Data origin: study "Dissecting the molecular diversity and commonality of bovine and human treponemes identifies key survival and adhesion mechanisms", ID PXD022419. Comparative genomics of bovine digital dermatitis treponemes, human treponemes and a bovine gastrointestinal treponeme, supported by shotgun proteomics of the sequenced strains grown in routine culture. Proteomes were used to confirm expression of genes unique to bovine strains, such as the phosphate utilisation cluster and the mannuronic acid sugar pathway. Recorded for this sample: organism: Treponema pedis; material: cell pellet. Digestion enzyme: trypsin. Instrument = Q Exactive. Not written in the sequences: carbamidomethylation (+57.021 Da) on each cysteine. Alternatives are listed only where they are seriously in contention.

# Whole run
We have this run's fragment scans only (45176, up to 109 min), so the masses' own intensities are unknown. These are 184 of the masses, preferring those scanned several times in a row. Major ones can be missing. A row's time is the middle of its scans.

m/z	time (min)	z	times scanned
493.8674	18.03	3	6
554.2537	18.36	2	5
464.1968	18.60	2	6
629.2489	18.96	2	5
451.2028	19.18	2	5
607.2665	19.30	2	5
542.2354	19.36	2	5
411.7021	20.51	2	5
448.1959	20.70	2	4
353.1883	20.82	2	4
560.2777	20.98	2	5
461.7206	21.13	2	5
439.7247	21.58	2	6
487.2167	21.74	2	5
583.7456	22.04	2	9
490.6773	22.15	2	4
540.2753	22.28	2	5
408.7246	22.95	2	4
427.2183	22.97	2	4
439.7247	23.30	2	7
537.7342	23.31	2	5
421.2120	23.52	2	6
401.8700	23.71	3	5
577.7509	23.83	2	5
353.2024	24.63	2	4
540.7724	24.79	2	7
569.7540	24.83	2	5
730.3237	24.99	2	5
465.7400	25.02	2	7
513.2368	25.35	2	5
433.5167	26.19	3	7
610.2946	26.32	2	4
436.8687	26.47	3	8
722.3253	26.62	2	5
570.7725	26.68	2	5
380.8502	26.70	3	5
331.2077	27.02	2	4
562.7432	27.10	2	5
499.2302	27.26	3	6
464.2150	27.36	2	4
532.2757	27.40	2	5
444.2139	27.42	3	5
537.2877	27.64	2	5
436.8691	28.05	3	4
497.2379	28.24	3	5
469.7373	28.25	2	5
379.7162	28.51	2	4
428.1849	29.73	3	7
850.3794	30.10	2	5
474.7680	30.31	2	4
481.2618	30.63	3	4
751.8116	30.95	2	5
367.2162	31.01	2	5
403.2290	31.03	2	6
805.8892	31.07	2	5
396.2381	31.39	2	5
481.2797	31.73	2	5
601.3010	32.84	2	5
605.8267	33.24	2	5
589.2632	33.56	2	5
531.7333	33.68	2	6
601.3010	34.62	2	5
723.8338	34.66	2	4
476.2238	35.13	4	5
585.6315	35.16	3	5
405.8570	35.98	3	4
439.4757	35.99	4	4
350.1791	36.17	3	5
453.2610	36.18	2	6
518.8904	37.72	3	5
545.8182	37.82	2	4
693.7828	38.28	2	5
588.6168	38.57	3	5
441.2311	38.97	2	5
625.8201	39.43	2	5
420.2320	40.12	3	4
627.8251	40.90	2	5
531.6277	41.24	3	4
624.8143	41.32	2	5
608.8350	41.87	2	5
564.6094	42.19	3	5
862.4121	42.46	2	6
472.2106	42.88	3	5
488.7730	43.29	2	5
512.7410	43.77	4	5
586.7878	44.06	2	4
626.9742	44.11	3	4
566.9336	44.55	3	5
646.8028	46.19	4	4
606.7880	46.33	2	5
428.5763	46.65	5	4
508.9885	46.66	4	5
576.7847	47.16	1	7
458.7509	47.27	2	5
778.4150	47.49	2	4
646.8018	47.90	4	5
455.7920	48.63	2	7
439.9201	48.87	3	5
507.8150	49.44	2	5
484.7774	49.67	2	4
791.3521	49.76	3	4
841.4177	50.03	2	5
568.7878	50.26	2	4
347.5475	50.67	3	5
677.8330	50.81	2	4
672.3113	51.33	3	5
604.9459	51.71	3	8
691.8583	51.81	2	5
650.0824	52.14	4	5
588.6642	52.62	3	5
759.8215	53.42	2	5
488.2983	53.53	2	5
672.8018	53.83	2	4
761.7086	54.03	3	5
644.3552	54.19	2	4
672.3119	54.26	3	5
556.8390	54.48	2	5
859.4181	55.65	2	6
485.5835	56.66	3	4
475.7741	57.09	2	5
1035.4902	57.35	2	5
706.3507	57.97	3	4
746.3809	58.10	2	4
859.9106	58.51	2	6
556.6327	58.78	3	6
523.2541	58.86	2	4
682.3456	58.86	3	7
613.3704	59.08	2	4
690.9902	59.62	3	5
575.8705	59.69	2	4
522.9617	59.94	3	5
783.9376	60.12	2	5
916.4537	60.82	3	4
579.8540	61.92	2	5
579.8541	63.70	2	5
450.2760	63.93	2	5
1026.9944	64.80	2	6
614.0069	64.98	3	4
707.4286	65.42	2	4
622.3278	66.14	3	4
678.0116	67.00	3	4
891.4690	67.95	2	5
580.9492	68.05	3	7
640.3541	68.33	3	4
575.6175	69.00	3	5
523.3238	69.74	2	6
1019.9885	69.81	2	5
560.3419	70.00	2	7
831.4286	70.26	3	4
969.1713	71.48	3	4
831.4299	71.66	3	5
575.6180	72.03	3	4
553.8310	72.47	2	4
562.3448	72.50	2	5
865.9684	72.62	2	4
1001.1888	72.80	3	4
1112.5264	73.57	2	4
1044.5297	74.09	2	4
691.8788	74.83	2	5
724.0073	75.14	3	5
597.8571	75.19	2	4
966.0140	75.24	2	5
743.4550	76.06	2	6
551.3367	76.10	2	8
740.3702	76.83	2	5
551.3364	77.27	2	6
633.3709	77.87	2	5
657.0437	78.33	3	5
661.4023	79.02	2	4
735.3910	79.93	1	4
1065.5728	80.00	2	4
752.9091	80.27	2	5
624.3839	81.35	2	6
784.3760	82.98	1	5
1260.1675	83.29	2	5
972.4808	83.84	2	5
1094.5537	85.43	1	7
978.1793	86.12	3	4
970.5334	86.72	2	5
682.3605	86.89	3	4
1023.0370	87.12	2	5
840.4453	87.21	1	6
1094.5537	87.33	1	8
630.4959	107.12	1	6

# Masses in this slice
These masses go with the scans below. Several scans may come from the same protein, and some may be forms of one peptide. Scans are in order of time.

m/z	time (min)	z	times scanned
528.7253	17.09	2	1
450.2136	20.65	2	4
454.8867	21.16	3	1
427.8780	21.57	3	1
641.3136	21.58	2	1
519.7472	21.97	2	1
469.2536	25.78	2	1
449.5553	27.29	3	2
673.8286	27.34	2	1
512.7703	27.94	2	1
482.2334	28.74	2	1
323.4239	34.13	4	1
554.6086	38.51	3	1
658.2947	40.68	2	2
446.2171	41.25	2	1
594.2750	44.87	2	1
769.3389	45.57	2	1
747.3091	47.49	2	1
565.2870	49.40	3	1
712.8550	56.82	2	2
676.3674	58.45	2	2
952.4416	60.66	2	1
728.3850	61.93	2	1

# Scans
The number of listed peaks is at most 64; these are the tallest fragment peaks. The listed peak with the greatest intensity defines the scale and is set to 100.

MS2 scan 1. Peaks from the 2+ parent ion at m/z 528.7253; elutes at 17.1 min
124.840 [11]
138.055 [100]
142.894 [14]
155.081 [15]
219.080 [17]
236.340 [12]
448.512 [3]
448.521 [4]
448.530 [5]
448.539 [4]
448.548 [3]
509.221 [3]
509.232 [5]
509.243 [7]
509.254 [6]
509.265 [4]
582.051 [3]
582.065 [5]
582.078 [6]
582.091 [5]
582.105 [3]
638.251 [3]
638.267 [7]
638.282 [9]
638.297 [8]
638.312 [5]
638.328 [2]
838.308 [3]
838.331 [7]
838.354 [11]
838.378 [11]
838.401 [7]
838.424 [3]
Rank 1: AM(ox)AEEGNYR
Assignment confidence: 90%
Protein: Treponemal membrane protein (TPE_0311, S5ZJS7, Treponema pedis)
What each peak is:
155.081	b2-CH4SO
219.080	b2
509.243	y4
638.282	y5
838.378	y7

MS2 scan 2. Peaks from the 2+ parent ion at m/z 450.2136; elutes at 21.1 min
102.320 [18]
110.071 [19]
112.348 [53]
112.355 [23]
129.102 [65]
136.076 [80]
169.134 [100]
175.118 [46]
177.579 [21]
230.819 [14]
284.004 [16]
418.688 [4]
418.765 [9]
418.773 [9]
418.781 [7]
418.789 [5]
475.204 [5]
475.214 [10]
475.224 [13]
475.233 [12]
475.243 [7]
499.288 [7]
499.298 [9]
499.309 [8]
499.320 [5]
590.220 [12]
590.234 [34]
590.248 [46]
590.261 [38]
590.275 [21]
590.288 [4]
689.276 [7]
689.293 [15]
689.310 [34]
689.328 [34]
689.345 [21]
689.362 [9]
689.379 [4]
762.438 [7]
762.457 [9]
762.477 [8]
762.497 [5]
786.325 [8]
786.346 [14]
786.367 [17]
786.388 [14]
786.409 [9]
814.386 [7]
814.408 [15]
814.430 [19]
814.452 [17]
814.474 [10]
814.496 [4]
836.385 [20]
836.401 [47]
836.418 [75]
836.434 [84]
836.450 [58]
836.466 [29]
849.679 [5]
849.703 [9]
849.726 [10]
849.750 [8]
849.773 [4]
Rank 1: unknown

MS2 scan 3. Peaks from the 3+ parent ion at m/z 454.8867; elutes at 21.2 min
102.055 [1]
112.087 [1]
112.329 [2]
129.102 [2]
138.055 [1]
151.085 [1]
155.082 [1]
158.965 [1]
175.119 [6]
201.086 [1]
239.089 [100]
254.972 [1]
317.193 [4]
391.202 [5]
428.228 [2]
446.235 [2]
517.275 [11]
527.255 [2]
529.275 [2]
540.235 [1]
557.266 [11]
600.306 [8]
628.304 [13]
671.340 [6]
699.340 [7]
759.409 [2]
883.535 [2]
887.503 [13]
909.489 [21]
Rank 1: RAEAEAAM(ox)AEAAR
Assignment confidence: 99%
Protein: Treponemal membrane protein (TPE_0311, S5ZJS7, Treponema pedis)
What each peak is:
102.055	immonium E
112.087	immonium R-NH3
175.119	y1
317.193	y3
428.228	b4
446.235	y4
517.275	y5
529.275	a5
540.235	b5-NH3
557.266	b5
600.306	a6
628.304	b6
699.340	b7

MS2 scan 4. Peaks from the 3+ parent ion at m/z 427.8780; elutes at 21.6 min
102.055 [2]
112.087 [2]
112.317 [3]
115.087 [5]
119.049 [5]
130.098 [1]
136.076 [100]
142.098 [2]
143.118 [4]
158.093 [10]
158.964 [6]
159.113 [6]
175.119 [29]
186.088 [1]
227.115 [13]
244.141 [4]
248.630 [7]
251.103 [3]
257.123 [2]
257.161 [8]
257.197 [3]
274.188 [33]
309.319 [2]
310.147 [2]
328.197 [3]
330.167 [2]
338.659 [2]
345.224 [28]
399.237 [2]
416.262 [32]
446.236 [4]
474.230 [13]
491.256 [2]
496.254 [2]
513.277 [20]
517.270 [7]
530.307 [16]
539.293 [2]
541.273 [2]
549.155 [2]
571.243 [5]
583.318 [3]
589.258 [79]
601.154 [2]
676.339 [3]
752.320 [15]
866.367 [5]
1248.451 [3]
Rank 1: SRTEDYNAAVR
Assignment confidence: 99%
Protein: Treponemal membrane protein (TPE_0311, S5ZJS7, Treponema pedis)
What each peak is:
102.055	immonium E
112.087	immonium R-NH3
136.076	immonium Y
158.093	y1-NH3
175.119	y1
186.088	internal NA
227.115	b2-NH3
244.141	b2
257.123	internal NAA
257.161	y2-NH3
274.188	y2
328.197	y3-NH3
345.224	y3
399.237	y4-NH3
416.262	y4
446.236	a4
474.230	b4
513.277	y5-NH3
530.307	y5
571.243	b5-H2O
589.258	b5
676.339	y6-NH3
752.320	b6
866.367	b7

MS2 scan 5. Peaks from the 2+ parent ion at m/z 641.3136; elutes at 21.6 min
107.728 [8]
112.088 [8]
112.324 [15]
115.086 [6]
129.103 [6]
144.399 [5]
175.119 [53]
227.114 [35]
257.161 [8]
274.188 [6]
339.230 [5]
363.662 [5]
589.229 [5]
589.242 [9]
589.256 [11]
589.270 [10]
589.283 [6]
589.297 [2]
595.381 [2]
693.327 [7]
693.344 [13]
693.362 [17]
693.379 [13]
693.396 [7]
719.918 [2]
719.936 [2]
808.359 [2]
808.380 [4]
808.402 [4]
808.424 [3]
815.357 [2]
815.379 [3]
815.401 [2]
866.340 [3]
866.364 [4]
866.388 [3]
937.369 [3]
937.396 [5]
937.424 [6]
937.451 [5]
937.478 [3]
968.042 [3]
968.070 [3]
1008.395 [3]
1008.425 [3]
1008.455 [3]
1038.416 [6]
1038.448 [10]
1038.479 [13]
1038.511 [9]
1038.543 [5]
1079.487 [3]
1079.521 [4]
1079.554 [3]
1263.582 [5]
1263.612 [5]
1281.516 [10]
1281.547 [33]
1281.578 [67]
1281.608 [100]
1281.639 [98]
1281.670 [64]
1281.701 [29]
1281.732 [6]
Same neutral mass as scan 4, in a different charge state and at about the same time. The peaks in common include scan 4's b5, b7, y1 and y2.
Rank 1: SRTEDYNAAVR
Assignment confidence: 99%
Protein: Treponemal membrane protein (TPE_0311, S5ZJS7, Treponema pedis)
What each peak is:
112.088	immonium R-NH3
175.119	y1
227.114	b2-NH3
257.161	y2-NH3
274.188	y2
589.256	b5
589.283	y10-NH3²⁺
693.362	y6
808.402	y7
866.364	b7
937.396	b8
937.451	y8
1008.425	b9
1038.479	y9
1281.608	precursor

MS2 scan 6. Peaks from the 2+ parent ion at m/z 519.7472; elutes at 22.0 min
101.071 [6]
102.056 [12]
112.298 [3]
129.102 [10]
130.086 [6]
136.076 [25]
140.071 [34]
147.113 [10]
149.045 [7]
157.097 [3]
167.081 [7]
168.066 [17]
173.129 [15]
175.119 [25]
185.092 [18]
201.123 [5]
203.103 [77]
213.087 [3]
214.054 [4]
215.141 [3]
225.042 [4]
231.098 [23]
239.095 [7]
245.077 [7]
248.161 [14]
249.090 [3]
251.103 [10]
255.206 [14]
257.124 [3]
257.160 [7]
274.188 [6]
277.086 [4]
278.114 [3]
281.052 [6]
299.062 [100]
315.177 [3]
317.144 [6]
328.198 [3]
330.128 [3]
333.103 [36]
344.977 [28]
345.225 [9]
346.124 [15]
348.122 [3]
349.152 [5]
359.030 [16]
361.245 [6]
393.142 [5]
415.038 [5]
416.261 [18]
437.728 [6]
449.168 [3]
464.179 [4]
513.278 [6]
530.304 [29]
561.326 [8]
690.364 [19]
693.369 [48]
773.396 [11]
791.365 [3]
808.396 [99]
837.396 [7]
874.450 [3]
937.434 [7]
Relative to scan 4, the neutral mass is about 243.13 Da lighter. Recurring here: that scan's y1, y2, y3, y4 and y5. Moved by the same mass: scan 4's b4 to 231.098 (b2 here), b5 to 346.124 (b3 here).
Rank 1: TEDYNAAVR
Assignment confidence: 99%
Protein: Treponemal membrane protein (TPE_0311, S5ZJS7, Treponema pedis)
What each peak is:
102.056	immonium E
136.076	immonium Y
175.119	y1
203.103	a2
213.087	b2-H2O
231.098	b2
245.077	internal ED
257.124	internal NAA
257.160	y2-NH3
274.188	y2
278.114	internal YN
328.198	y3-NH3
345.225	y3
346.124	b3
349.152	internal YNA
393.142	internal DYN
416.261	y4
464.179	internal DYNA
513.278	y5-NH3
530.304	y5
693.369	y6
791.365	y7-NH3
808.396	y7
937.434	y8

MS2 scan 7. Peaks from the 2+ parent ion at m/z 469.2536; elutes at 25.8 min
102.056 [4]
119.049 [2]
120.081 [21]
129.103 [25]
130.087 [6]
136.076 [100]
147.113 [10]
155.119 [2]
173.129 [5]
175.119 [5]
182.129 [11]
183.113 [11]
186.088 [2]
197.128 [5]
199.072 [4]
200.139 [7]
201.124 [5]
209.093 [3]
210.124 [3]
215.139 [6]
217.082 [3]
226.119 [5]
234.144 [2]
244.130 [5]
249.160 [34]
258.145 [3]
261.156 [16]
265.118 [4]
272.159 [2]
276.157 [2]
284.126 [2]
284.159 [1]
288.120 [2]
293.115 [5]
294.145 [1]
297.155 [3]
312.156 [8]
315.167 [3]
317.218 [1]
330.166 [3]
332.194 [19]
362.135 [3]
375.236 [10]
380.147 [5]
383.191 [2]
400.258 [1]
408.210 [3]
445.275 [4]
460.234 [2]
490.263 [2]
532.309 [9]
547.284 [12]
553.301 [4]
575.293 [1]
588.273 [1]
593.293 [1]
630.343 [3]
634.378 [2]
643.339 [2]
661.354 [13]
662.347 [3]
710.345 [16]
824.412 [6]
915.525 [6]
Rank 1: LYESIANK
Assignment confidence: 99%
Protein: Treponemal membrane protein (TPE_0311, S5ZJS7, Treponema pedis)
What each peak is:
102.056	immonium E
129.103	y1-H2O
130.087	y1-NH3
136.076	immonium Y
147.113	y1
173.129	internal SI-CO
183.113	internal SI-H2O
186.088	internal AN
199.072	internal ES-H2O
201.124	internal SI
217.082	internal ES
244.130	y2-NH3
249.160	a2
258.145	y5-NH3²⁺
261.156	y2
265.118	internal YE-CO
272.159	internal SIA
293.115	internal YE
312.156	internal ESI-H2O
315.167	y3-NH3
330.166	internal ESI
332.194	y3
362.135	internal YES-H2O
380.147	internal YES
445.275	y4
532.309	y5
643.339	y6-H2O
661.354	y6
824.412	y7

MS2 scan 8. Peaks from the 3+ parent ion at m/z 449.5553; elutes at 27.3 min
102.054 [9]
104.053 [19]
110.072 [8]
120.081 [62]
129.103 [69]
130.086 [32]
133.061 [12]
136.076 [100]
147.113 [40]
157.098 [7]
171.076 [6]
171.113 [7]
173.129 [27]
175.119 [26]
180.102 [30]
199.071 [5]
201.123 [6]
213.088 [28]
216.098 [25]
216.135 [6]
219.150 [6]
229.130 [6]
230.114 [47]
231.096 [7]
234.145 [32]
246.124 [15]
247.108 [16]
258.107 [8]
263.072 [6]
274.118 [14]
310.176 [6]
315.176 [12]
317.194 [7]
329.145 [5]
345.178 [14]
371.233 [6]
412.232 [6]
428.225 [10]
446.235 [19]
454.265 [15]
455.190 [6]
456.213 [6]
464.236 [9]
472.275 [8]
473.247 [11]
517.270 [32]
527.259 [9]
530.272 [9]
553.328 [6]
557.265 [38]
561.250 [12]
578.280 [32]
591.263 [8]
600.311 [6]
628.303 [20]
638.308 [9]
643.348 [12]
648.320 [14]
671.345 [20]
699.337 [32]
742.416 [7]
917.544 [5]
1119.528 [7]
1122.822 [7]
Compared with scan 3, the neutral mass is about 15.99 Da lighter. Recurring here: that scan's b4, b5, b6, b7, y1, y3, y4 and y5.
Rank 1: RAEAEAAMAEAAR
Assignment confidence: 99%
Protein: Treponemal membrane protein (TPE_0311, S5ZJS7, Treponema pedis)
What each peak is:
102.054	immonium E
104.053	immonium M
175.119	y1
229.130	y2-NH3
317.194	y3
428.225	b4
446.235	y4
517.270	y5
557.265	b5
600.311	a6
628.303	b6
648.320	y6
671.345	a7
699.337	b7
1119.528	y11

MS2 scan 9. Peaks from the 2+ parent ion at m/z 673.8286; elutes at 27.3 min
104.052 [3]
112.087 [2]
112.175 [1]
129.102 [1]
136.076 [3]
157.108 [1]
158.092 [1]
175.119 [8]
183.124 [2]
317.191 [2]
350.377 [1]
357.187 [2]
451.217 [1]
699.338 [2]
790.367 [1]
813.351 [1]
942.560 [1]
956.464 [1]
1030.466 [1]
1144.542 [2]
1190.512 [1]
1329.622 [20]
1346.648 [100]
Same neutral mass as scan 8, in a different charge state and at about the same time. Shared peaks include that scan's b7, y1 and y3.
Rank 1: RAEAEAAMAEAAR
Assignment confidence: 90%
Protein: Treponemal membrane protein (TPE_0311, S5ZJS7, Treponema pedis)
What each peak is:
104.052	immonium M
112.087	immonium R-NH3
157.108	y1-H2O
158.092	y1-NH3
175.119	y1
317.191	y3
357.187	b3
451.217	b9²⁺
699.338	b7
813.351	b8-NH3
1030.466	b10
1346.648	precursor

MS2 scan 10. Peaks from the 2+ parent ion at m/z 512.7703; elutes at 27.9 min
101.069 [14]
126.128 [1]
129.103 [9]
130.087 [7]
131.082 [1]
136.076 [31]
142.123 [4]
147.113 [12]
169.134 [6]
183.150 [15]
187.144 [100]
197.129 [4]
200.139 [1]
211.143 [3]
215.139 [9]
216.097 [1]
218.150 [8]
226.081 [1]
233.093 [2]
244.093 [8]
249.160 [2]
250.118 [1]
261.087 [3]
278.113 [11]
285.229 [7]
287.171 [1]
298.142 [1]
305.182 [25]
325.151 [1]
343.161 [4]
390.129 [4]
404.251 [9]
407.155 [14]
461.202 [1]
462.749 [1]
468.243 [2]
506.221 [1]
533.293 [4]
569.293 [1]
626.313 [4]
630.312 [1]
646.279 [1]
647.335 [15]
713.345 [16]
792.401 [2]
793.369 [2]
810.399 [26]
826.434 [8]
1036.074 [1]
Rank 1: TLYNEVSAK
Assignment confidence: 99%
Protein: Treponemal membrane protein (TPE_0311, S5ZJS7, Treponema pedis)
What each peak is:
129.103	y1-H2O
130.087	y1-NH3
136.076	immonium Y
147.113	y1
187.144	a2
197.129	b2-H2O
200.139	y2-H2O
215.139	b2
216.097	internal NE-CO
218.150	y2
226.081	internal NE-H2O
244.093	internal NE
250.118	internal YN-CO
278.113	internal YN
287.171	y3-H2O
305.182	y3
325.151	internal NEV-H2O
343.161	internal NEV
404.251	y4
407.155	internal YNE
506.221	internal YNEV
533.293	y5
630.312	y6-NH3
647.335	y6
793.369	y7-NH3
810.399	y7

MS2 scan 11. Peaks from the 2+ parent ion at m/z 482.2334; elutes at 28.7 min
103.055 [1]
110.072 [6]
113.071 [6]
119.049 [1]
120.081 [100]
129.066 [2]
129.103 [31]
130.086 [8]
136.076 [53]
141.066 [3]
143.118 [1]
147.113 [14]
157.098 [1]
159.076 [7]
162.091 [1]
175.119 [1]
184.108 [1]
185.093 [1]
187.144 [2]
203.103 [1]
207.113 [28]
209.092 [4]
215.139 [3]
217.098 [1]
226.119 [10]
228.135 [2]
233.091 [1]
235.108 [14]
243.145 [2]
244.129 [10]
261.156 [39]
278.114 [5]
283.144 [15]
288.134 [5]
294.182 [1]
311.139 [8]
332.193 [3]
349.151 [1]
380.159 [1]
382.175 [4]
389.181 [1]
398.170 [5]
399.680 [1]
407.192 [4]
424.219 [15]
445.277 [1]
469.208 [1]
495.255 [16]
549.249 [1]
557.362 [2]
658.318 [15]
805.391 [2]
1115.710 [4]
Rank 1: ASFYAYNK
Assignment confidence: 99%
Protein: Treponemal membrane protein (TPE_0311, S5ZJS7, Treponema pedis)
What each peak is:
120.081	immonium F
129.103	y1-H2O
130.086	y1-NH3
136.076	immonium Y
141.066	b2-H2O
147.113	y1
159.076	b2
207.113	internal SF-CO
217.098	internal SF-H2O
235.108	internal SF
243.145	y2-H2O
244.129	y2-NH3
261.156	y2
278.114	internal YN
283.144	internal FY-CO
288.134	b3-H2O
311.139	internal FY
349.151	internal AYN
380.159	internal SFY-H2O
382.175	internal FYA
398.170	internal SFY
407.192	y3-NH3
424.219	y3
469.208	b4
495.255	y4
658.318	y5
805.391	y6

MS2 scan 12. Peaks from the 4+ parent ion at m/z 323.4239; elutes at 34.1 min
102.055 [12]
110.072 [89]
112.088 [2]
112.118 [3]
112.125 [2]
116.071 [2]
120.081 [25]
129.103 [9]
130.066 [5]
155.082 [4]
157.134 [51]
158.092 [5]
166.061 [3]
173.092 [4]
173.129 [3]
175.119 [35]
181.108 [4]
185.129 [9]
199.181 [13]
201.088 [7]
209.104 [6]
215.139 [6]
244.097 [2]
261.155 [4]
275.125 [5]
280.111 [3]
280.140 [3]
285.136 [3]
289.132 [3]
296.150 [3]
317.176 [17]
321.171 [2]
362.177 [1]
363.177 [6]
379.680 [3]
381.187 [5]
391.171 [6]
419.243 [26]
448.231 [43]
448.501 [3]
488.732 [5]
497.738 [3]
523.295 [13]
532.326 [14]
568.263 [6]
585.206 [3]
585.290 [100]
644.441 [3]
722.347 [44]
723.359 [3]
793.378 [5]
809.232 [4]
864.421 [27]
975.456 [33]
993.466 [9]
Rank 1: IALEAAHHWSR
Assignment confidence: 99%
Protein: Proline iminopeptidase (pip, S6A3M7, Treponema pedis)
What each peak is:
102.055	immonium E
110.072	immonium H
112.088	immonium R-NH3
157.134	a2
158.092	y1-NH3
173.092	internal EA-CO
175.119	y1
181.108	internal AH-CO
185.129	b2
201.088	internal EA
209.104	internal AH
275.125	internal HH
280.140	internal AAH
448.231	y3
568.263	y4-NH3
585.290	y4
722.347	y5
793.378	y6
864.421	y7
975.456	y8-H2O
993.466	y8

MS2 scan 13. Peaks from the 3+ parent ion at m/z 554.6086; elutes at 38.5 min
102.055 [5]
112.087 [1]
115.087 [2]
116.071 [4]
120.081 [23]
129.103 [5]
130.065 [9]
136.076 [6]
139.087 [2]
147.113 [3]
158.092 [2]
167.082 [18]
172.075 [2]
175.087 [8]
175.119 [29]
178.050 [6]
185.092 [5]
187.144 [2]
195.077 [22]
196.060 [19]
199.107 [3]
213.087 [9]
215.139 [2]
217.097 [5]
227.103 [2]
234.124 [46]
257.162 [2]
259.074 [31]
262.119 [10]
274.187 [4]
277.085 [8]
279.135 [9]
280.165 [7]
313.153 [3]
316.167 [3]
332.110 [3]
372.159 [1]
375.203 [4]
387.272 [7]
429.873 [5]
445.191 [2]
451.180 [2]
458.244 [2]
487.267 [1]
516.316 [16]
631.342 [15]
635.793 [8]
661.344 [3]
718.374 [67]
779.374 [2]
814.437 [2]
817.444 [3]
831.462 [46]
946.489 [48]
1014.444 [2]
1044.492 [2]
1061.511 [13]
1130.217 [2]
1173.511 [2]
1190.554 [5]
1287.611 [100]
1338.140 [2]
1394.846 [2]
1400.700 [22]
Rank 1: NFIPEDERNCLVR
Assignment confidence: 99%
Protein: Proline iminopeptidase (pip, S6A3M7, Treponema pedis)
What each peak is:
102.055	immonium E
112.087	immonium R-NH3
120.081	immonium F
158.092	y1-NH3
175.119	y1
199.107	internal PE-CO
227.103	internal PE
234.124	a2
257.162	y2-NH3
262.119	b2
274.187	y2
375.203	b3
387.272	y3
429.873	y10³⁺
635.793	y10-NH3²⁺
661.344	y5
817.444	y6
946.489	y7
1044.492	y8-NH3
1061.511	y8
1190.554	y9
1287.611	y10
1400.700	y11
Likely interfering peptide: EM(ox)ISDELVR/2 at m/z 554.27, with b2 277.085, y4 516.316, y5 631.342, y6 718.374, y7 831.462

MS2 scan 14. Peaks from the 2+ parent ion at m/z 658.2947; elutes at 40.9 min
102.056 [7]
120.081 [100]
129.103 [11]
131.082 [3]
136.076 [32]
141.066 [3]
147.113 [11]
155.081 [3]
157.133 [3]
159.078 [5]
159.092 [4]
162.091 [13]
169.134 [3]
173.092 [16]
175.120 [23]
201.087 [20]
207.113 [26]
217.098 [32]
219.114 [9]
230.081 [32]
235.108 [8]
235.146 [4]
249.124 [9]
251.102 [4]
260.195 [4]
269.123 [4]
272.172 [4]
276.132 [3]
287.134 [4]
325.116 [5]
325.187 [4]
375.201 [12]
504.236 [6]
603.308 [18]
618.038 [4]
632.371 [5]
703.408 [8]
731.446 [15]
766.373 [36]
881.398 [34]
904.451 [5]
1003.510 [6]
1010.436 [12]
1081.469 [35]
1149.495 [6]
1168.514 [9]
Rank 1: FSAEDYVEAER
Assignment confidence: 99%
Protein: Treponemal membrane protein (TPE_0311, S5ZJS7, Treponema pedis)
What each peak is:
102.056	immonium E
120.081	immonium F
131.082	internal SA-CO
136.076	immonium Y
141.066	internal SA-H2O
159.078	internal SA
173.092	internal AE-CO
175.120	y1
201.087	internal AE
207.113	a2
217.098	b2-H2O
235.108	b2
287.134	y2-NH3
375.201	y3
504.236	y4
603.308	y5
766.373	y6
881.398	y7
1010.436	y8
1081.469	y9
1168.514	y10

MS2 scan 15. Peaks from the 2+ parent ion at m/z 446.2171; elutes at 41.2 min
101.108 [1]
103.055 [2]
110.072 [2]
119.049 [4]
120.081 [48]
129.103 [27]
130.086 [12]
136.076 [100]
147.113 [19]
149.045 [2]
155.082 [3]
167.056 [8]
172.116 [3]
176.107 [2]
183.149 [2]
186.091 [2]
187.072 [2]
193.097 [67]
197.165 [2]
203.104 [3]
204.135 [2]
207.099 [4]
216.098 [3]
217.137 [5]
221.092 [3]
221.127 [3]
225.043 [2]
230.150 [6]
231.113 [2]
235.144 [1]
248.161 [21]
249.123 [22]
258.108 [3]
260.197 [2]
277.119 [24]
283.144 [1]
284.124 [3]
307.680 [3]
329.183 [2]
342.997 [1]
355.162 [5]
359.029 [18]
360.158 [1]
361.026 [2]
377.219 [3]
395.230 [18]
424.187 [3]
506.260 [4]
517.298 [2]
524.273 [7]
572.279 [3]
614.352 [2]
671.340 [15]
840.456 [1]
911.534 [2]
Rank 1: GYFEFTK
Assignment confidence: 99%
Protein: Treponemal membrane protein (TPE_0311, S5ZJS7, Treponema pedis)
What each peak is:
101.108	immonium K
120.081	immonium F
129.103	y1-H2O
130.086	y1-NH3
136.076	immonium Y
147.113	y1
193.097	a2
221.092	b2
221.127	internal FT-CO
230.150	y2-H2O
231.113	internal FT-H2O
248.161	y2
249.123	internal FT
277.119	internal FE
377.219	y3-H2O
395.230	y3
424.187	internal FEF
506.260	y4-H2O
524.273	y4
671.340	y5

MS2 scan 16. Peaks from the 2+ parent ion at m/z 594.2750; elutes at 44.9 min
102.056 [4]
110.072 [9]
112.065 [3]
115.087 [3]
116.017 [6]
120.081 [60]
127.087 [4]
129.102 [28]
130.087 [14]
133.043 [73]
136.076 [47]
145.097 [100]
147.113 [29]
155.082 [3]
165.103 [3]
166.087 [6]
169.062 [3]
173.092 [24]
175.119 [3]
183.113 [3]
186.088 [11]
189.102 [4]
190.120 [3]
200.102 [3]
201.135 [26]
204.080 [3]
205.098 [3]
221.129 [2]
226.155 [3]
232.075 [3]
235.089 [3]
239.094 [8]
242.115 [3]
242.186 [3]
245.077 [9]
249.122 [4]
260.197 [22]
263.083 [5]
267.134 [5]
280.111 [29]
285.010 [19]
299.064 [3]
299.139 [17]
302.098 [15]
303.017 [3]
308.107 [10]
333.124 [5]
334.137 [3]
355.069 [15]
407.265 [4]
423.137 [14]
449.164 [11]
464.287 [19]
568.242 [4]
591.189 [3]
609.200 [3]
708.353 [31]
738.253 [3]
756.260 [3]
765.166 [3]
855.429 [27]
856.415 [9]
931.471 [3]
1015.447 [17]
Rank 1: TACFDEGFLK
Assignment confidence: 99%
Protein: Proline iminopeptidase (pip, S6A3M7, Treponema pedis)
What each peak is:
102.056	immonium E
120.081	immonium F
129.102	y1-H2O
130.087	y1-NH3
133.043	immonium C(cam)
145.097	a2
147.113	y1
155.082	b2-H2O
173.092	b2
204.080	internal AC-CO
205.098	internal GF
232.075	internal AC
242.186	y2-H2O
245.077	internal DE
260.197	y2
280.111	internal CF-CO
302.098	internal DEG
308.107	internal CF
333.124	b3
407.265	y3
423.137	internal CFD
449.164	internal FDEG
464.287	y4
708.353	y6
855.429	y7
1015.447	y8

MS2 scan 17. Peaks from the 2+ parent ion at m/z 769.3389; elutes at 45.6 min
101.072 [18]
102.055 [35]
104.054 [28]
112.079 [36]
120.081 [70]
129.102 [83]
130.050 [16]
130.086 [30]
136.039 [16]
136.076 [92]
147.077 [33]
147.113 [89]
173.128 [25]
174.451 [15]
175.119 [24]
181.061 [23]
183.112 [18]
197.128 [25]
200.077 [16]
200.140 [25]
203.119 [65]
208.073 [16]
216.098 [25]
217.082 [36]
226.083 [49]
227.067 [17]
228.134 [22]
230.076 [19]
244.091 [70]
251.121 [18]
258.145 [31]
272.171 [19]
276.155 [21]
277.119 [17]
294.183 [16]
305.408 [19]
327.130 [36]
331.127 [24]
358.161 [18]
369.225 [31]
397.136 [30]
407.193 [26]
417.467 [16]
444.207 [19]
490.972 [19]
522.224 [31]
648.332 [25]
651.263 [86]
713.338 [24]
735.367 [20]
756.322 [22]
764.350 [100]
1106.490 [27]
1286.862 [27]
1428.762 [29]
Rank 1: ENTSDNLIEDMEK
Assignment confidence: 99%
Protein: Proline iminopeptidase (pip, S6A3M7, Treponema pedis)
What each peak is:
102.055	a1
104.054	immonium M
129.102	y1-H2O
130.086	y1-NH3
147.113	y1
200.140	internal NL-CO
216.098	a2
226.083	b2-H2O
227.067	b2-NH3
228.134	internal NL
230.076	internal DN
244.091	b2
258.145	y2-H2O
276.155	y2
327.130	b3-H2O
358.161	internal IED
407.193	y3
522.224	y4
651.263	y5
756.322	b7-H2O
764.350	y6
1106.490	y9

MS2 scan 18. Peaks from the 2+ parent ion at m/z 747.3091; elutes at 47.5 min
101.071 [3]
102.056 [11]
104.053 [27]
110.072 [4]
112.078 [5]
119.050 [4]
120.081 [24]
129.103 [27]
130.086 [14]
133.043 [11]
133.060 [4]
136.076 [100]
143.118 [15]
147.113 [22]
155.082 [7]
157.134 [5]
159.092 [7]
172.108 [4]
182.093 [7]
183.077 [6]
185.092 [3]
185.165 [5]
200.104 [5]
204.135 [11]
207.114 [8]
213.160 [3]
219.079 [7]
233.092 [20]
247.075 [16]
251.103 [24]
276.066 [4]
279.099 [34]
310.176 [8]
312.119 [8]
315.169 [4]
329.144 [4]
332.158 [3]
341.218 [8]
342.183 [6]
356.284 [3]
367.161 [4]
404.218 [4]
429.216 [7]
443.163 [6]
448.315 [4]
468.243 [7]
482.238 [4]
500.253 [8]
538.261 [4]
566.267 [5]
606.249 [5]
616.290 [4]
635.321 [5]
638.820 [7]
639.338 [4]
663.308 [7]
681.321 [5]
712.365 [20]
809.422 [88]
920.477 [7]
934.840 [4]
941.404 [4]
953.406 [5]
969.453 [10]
Rank 1: YDMDCPPFSAYK
Assignment confidence: 99%
Protein: Proline iminopeptidase (pip, S6A3M7, Treponema pedis)
What each peak is:
104.053	immonium M
120.081	immonium F
129.103	y1-H2O
130.086	y1-NH3
133.043	immonium C(cam)
136.076	immonium Y
147.113	y1
219.079	internal DM-CO
247.075	internal DM
251.103	a2
276.066	internal DC
279.099	b2
310.176	y2
332.158	internal PFS
342.183	internal PPF
429.216	internal PPFS
468.243	y4
500.253	internal PPFSA
712.365	y6
809.422	y7
969.453	y8

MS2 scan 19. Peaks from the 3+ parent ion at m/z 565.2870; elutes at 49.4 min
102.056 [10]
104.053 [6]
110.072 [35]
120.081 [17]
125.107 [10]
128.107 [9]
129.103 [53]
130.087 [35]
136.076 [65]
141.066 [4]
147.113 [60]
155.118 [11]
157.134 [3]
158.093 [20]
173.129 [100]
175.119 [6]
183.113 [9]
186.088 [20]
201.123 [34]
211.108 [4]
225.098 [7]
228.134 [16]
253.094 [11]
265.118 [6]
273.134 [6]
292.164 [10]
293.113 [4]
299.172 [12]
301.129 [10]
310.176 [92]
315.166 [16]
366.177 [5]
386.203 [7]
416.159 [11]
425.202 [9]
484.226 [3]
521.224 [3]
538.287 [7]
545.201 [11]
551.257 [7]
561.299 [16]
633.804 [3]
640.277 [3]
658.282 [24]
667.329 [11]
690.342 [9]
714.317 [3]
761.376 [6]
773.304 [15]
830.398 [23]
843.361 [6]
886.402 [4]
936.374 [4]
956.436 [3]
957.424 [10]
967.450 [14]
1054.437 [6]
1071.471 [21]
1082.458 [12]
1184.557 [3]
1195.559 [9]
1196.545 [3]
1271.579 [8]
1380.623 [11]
Rank 1: LSINALDHYELDYK
Assignment confidence: 98%
Protein: Treponemal membrane protein (TPE_0311, S5ZJS7, Treponema pedis)
What each peak is:
102.056	immonium E
110.072	immonium H
129.103	y1-H2O
130.087	y1-NH3
136.076	immonium Y
147.113	y1
158.093	internal NA-CO
173.129	a2
183.113	b2-H2O
186.088	internal NA
201.123	b2
225.098	internal DH-CO
228.134	internal IN
253.094	internal DH
265.118	internal YE-CO
273.134	internal HY-CO
292.164	y2-H2O
293.113	internal YE
299.172	internal INA
301.129	internal HY
310.176	y2
315.166	internal SIN
366.177	internal LDH
386.203	internal SINA
416.159	internal DHY
425.202	y3
484.226	y7²⁺
521.224	internal YELD
538.287	y4
545.201	internal DHYE
633.804	y10²⁺
667.329	y5
830.398	y6
967.450	y7
1195.559	y9

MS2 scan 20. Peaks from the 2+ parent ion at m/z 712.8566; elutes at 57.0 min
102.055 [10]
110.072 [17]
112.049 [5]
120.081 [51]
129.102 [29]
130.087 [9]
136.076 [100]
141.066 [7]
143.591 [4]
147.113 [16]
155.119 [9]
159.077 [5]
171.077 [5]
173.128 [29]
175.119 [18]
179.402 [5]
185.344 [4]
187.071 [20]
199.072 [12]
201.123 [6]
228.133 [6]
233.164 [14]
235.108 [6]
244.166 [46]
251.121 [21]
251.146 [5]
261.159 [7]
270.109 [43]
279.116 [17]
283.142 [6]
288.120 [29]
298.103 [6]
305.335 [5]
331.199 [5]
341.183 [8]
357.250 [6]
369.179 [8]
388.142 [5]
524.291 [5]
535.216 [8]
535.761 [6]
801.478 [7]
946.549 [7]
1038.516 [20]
Rank 1: ADTVFSANDFLPK
Assignment confidence: 99%
Protein: Signal peptidase I (TPE_0976, S5ZLL5, Treponema pedis)
What each peak is:
120.081	immonium F
129.102	y1-H2O
130.087	y1-NH3
147.113	y1
159.077	a2
187.071	b2
244.166	y2
270.109	b3-H2O
288.120	b3
357.250	y3
369.179	b4-H2O

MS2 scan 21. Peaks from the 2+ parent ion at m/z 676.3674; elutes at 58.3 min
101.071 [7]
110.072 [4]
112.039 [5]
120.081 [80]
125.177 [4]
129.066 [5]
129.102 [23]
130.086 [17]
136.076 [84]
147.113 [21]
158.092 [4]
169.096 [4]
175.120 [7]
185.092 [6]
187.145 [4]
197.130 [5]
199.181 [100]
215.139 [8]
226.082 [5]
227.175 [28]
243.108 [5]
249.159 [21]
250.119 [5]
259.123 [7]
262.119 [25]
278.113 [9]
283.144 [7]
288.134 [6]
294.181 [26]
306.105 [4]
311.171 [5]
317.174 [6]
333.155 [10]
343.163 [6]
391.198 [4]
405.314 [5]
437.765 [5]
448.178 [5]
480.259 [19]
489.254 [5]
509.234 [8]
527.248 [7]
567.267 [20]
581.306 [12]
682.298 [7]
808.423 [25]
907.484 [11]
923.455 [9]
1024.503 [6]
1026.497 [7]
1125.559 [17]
Rank 1: ILTTDGGLTWFK
Assignment confidence: 99%
Protein: Signal peptidase I (TPE_0976, S5ZLL5, Treponema pedis)
What each peak is:
120.081	immonium F
129.102	y1-H2O
130.086	y1-NH3
147.113	y1
187.145	internal LT-CO
197.130	internal LT-H2O
199.181	a2
215.139	internal LT
227.175	b2
288.134	internal TW
294.181	y2
480.259	y3
581.306	y4
808.423	y7
923.455	y8
1024.503	y9
1125.559	y10

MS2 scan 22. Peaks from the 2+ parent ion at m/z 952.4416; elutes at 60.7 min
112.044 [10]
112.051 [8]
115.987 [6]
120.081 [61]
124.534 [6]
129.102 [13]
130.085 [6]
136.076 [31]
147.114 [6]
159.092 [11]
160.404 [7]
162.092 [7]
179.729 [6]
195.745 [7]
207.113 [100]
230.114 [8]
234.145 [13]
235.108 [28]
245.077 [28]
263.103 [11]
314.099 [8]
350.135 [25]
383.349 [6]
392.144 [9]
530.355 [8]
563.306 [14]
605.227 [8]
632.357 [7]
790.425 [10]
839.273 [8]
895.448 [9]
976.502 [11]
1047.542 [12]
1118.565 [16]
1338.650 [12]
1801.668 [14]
Rank 1: SFDESGYAAWNLSELSK
Assignment confidence: 99%
Protein: Signal peptidase I (TPE_0976, S5ZLL5, Treponema pedis)
What each peak is:
120.081	immonium F
129.102	y1-H2O
130.085	y1-NH3
136.076	immonium Y
147.114	y1
159.092	immonium W
207.113	a2
234.145	y2
235.108	b2
245.077	internal DE
263.103	internal FD
350.135	b3
392.144	internal FDE
563.306	y5
605.227	b6-H2O
790.425	y7
976.502	y8
1047.542	y9
1118.565	y10
1338.650	y12

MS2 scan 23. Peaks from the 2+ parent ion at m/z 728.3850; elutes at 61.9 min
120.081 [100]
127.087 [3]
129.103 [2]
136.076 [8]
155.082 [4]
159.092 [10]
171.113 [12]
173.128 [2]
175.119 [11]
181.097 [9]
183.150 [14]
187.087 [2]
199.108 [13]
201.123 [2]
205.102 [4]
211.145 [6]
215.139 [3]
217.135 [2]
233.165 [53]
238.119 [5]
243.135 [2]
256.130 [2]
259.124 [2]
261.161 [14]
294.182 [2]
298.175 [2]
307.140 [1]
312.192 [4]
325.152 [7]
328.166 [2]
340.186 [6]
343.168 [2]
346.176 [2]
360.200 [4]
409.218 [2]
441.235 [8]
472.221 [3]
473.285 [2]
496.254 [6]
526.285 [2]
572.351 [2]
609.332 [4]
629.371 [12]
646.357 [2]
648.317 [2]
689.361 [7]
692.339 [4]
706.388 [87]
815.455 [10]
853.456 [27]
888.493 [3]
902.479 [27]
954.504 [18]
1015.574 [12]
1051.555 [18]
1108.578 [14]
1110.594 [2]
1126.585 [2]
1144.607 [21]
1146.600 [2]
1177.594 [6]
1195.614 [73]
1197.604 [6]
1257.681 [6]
Rank 1: FLSGPTFPLSSFR
Assignment confidence: 99%
Protein: Signal peptidase I (TPE_0976, S5ZLL5, Treponema pedis)
What each peak is:
120.081	immonium F
127.087	internal GP-CO
155.082	internal GP
173.128	internal LS-CO
175.119	y1
183.150	internal PL-CO
201.123	internal LS
211.145	internal PL
233.165	a2
238.119	internal GPT-H2O
256.130	internal GPT
261.161	b2
298.175	internal PLS
328.166	internal PTF-H2O
346.176	internal PTF
409.218	y3
496.254	y4
526.285	y9²⁺
609.332	y5
689.361	y6-NH3
706.388	y6
853.456	y7
954.504	y8
1051.555	y9
1108.578	y10
1177.594	y11-H2O
1195.614	y11
Likely interfering peptide: TPIELSWGVLGAGR/2 at m/z 728.40, with b2 199.108, b3 312.192, y4 360.200, b4 441.235, y5 473.285, y6 572.351, y7 629.371, y8 815.455, y9 902.479, y10 1015.574, y11 1144.607

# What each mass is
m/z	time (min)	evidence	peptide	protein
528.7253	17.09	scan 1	AM(ox)AEEGNYR	Treponemal membrane protein (S5ZJS7)
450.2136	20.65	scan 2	unlabelled	-
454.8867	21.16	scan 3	RAEAEAAM(ox)AEAAR	Treponemal membrane protein (S5ZJS7)
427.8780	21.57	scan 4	SRTEDYNAAVR	Treponemal membrane protein (S5ZJS7)
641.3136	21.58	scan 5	SRTEDYNAAVR	Treponemal membrane protein (S5ZJS7)
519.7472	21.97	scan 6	TEDYNAAVR	Treponemal membrane protein (S5ZJS7)
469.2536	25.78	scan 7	LYESIANK	Treponemal membrane protein (S5ZJS7)
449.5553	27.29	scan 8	RAEAEAAMAEAAR	Treponemal membrane protein (S5ZJS7)
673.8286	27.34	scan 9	RAEAEAAMAEAAR	Treponemal membrane protein (S5ZJS7)
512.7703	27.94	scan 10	TLYNEVSAK	Treponemal membrane protein (S5ZJS7)
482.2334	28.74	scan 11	ASFYAYNK	Treponemal membrane protein (S5ZJS7)
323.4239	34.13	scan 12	IALEAAHHWSR	pip
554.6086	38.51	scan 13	NFIPEDERNCLVR	pip
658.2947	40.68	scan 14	FSAEDYVEAER	Treponemal membrane protein (S5ZJS7)
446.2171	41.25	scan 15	GYFEFTK	Treponemal membrane protein (S5ZJS7)
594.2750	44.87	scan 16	TACFDEGFLK	pip
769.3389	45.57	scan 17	ENTSDNLIEDMEK	pip
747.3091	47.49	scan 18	YDMDCPPFSAYK	pip
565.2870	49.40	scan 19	LSINALDHYELDYK	Treponemal membrane protein (S5ZJS7)
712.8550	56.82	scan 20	ADTVFSANDFLPK	Signal peptidase I (S5ZLL5)
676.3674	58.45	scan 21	ILTTDGGLTWFK	Signal peptidase I (S5ZLL5)
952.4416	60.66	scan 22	SFDESGYAAWNLSELSK	Signal peptidase I (S5ZLL5)
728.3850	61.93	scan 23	FLSGPTFPLSSFR	Signal peptidase I (S5ZLL5)

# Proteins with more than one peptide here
- Scans 1, 3, 4, 5, 6, 7, 8, 9, 10, 11, 14, 15 and 19: 10 peptides of Treponemal membrane protein (TPE_0311, S5ZJS7, Treponema pedis). These scans cover residues 154-178, 190-204, 225-235, 242-258 and 265-286 of its 356 residues.
- Scans 12, 13, 16, 17 and 18: 5 peptides of Proline iminopeptidase (pip, S6A3M7, Treponema pedis). These scans cover residues 8-17, 82-94, 165-177, 190-200 and 262-273 of its 313 residues.
- Scans 20, 21, 22 and 23: 4 peptides of Signal peptidase I (TPE_0976, S5ZLL5, Treponema pedis). These scans cover residues 186-198, 288-304, 357-369 and 388-399 of its 564 residues.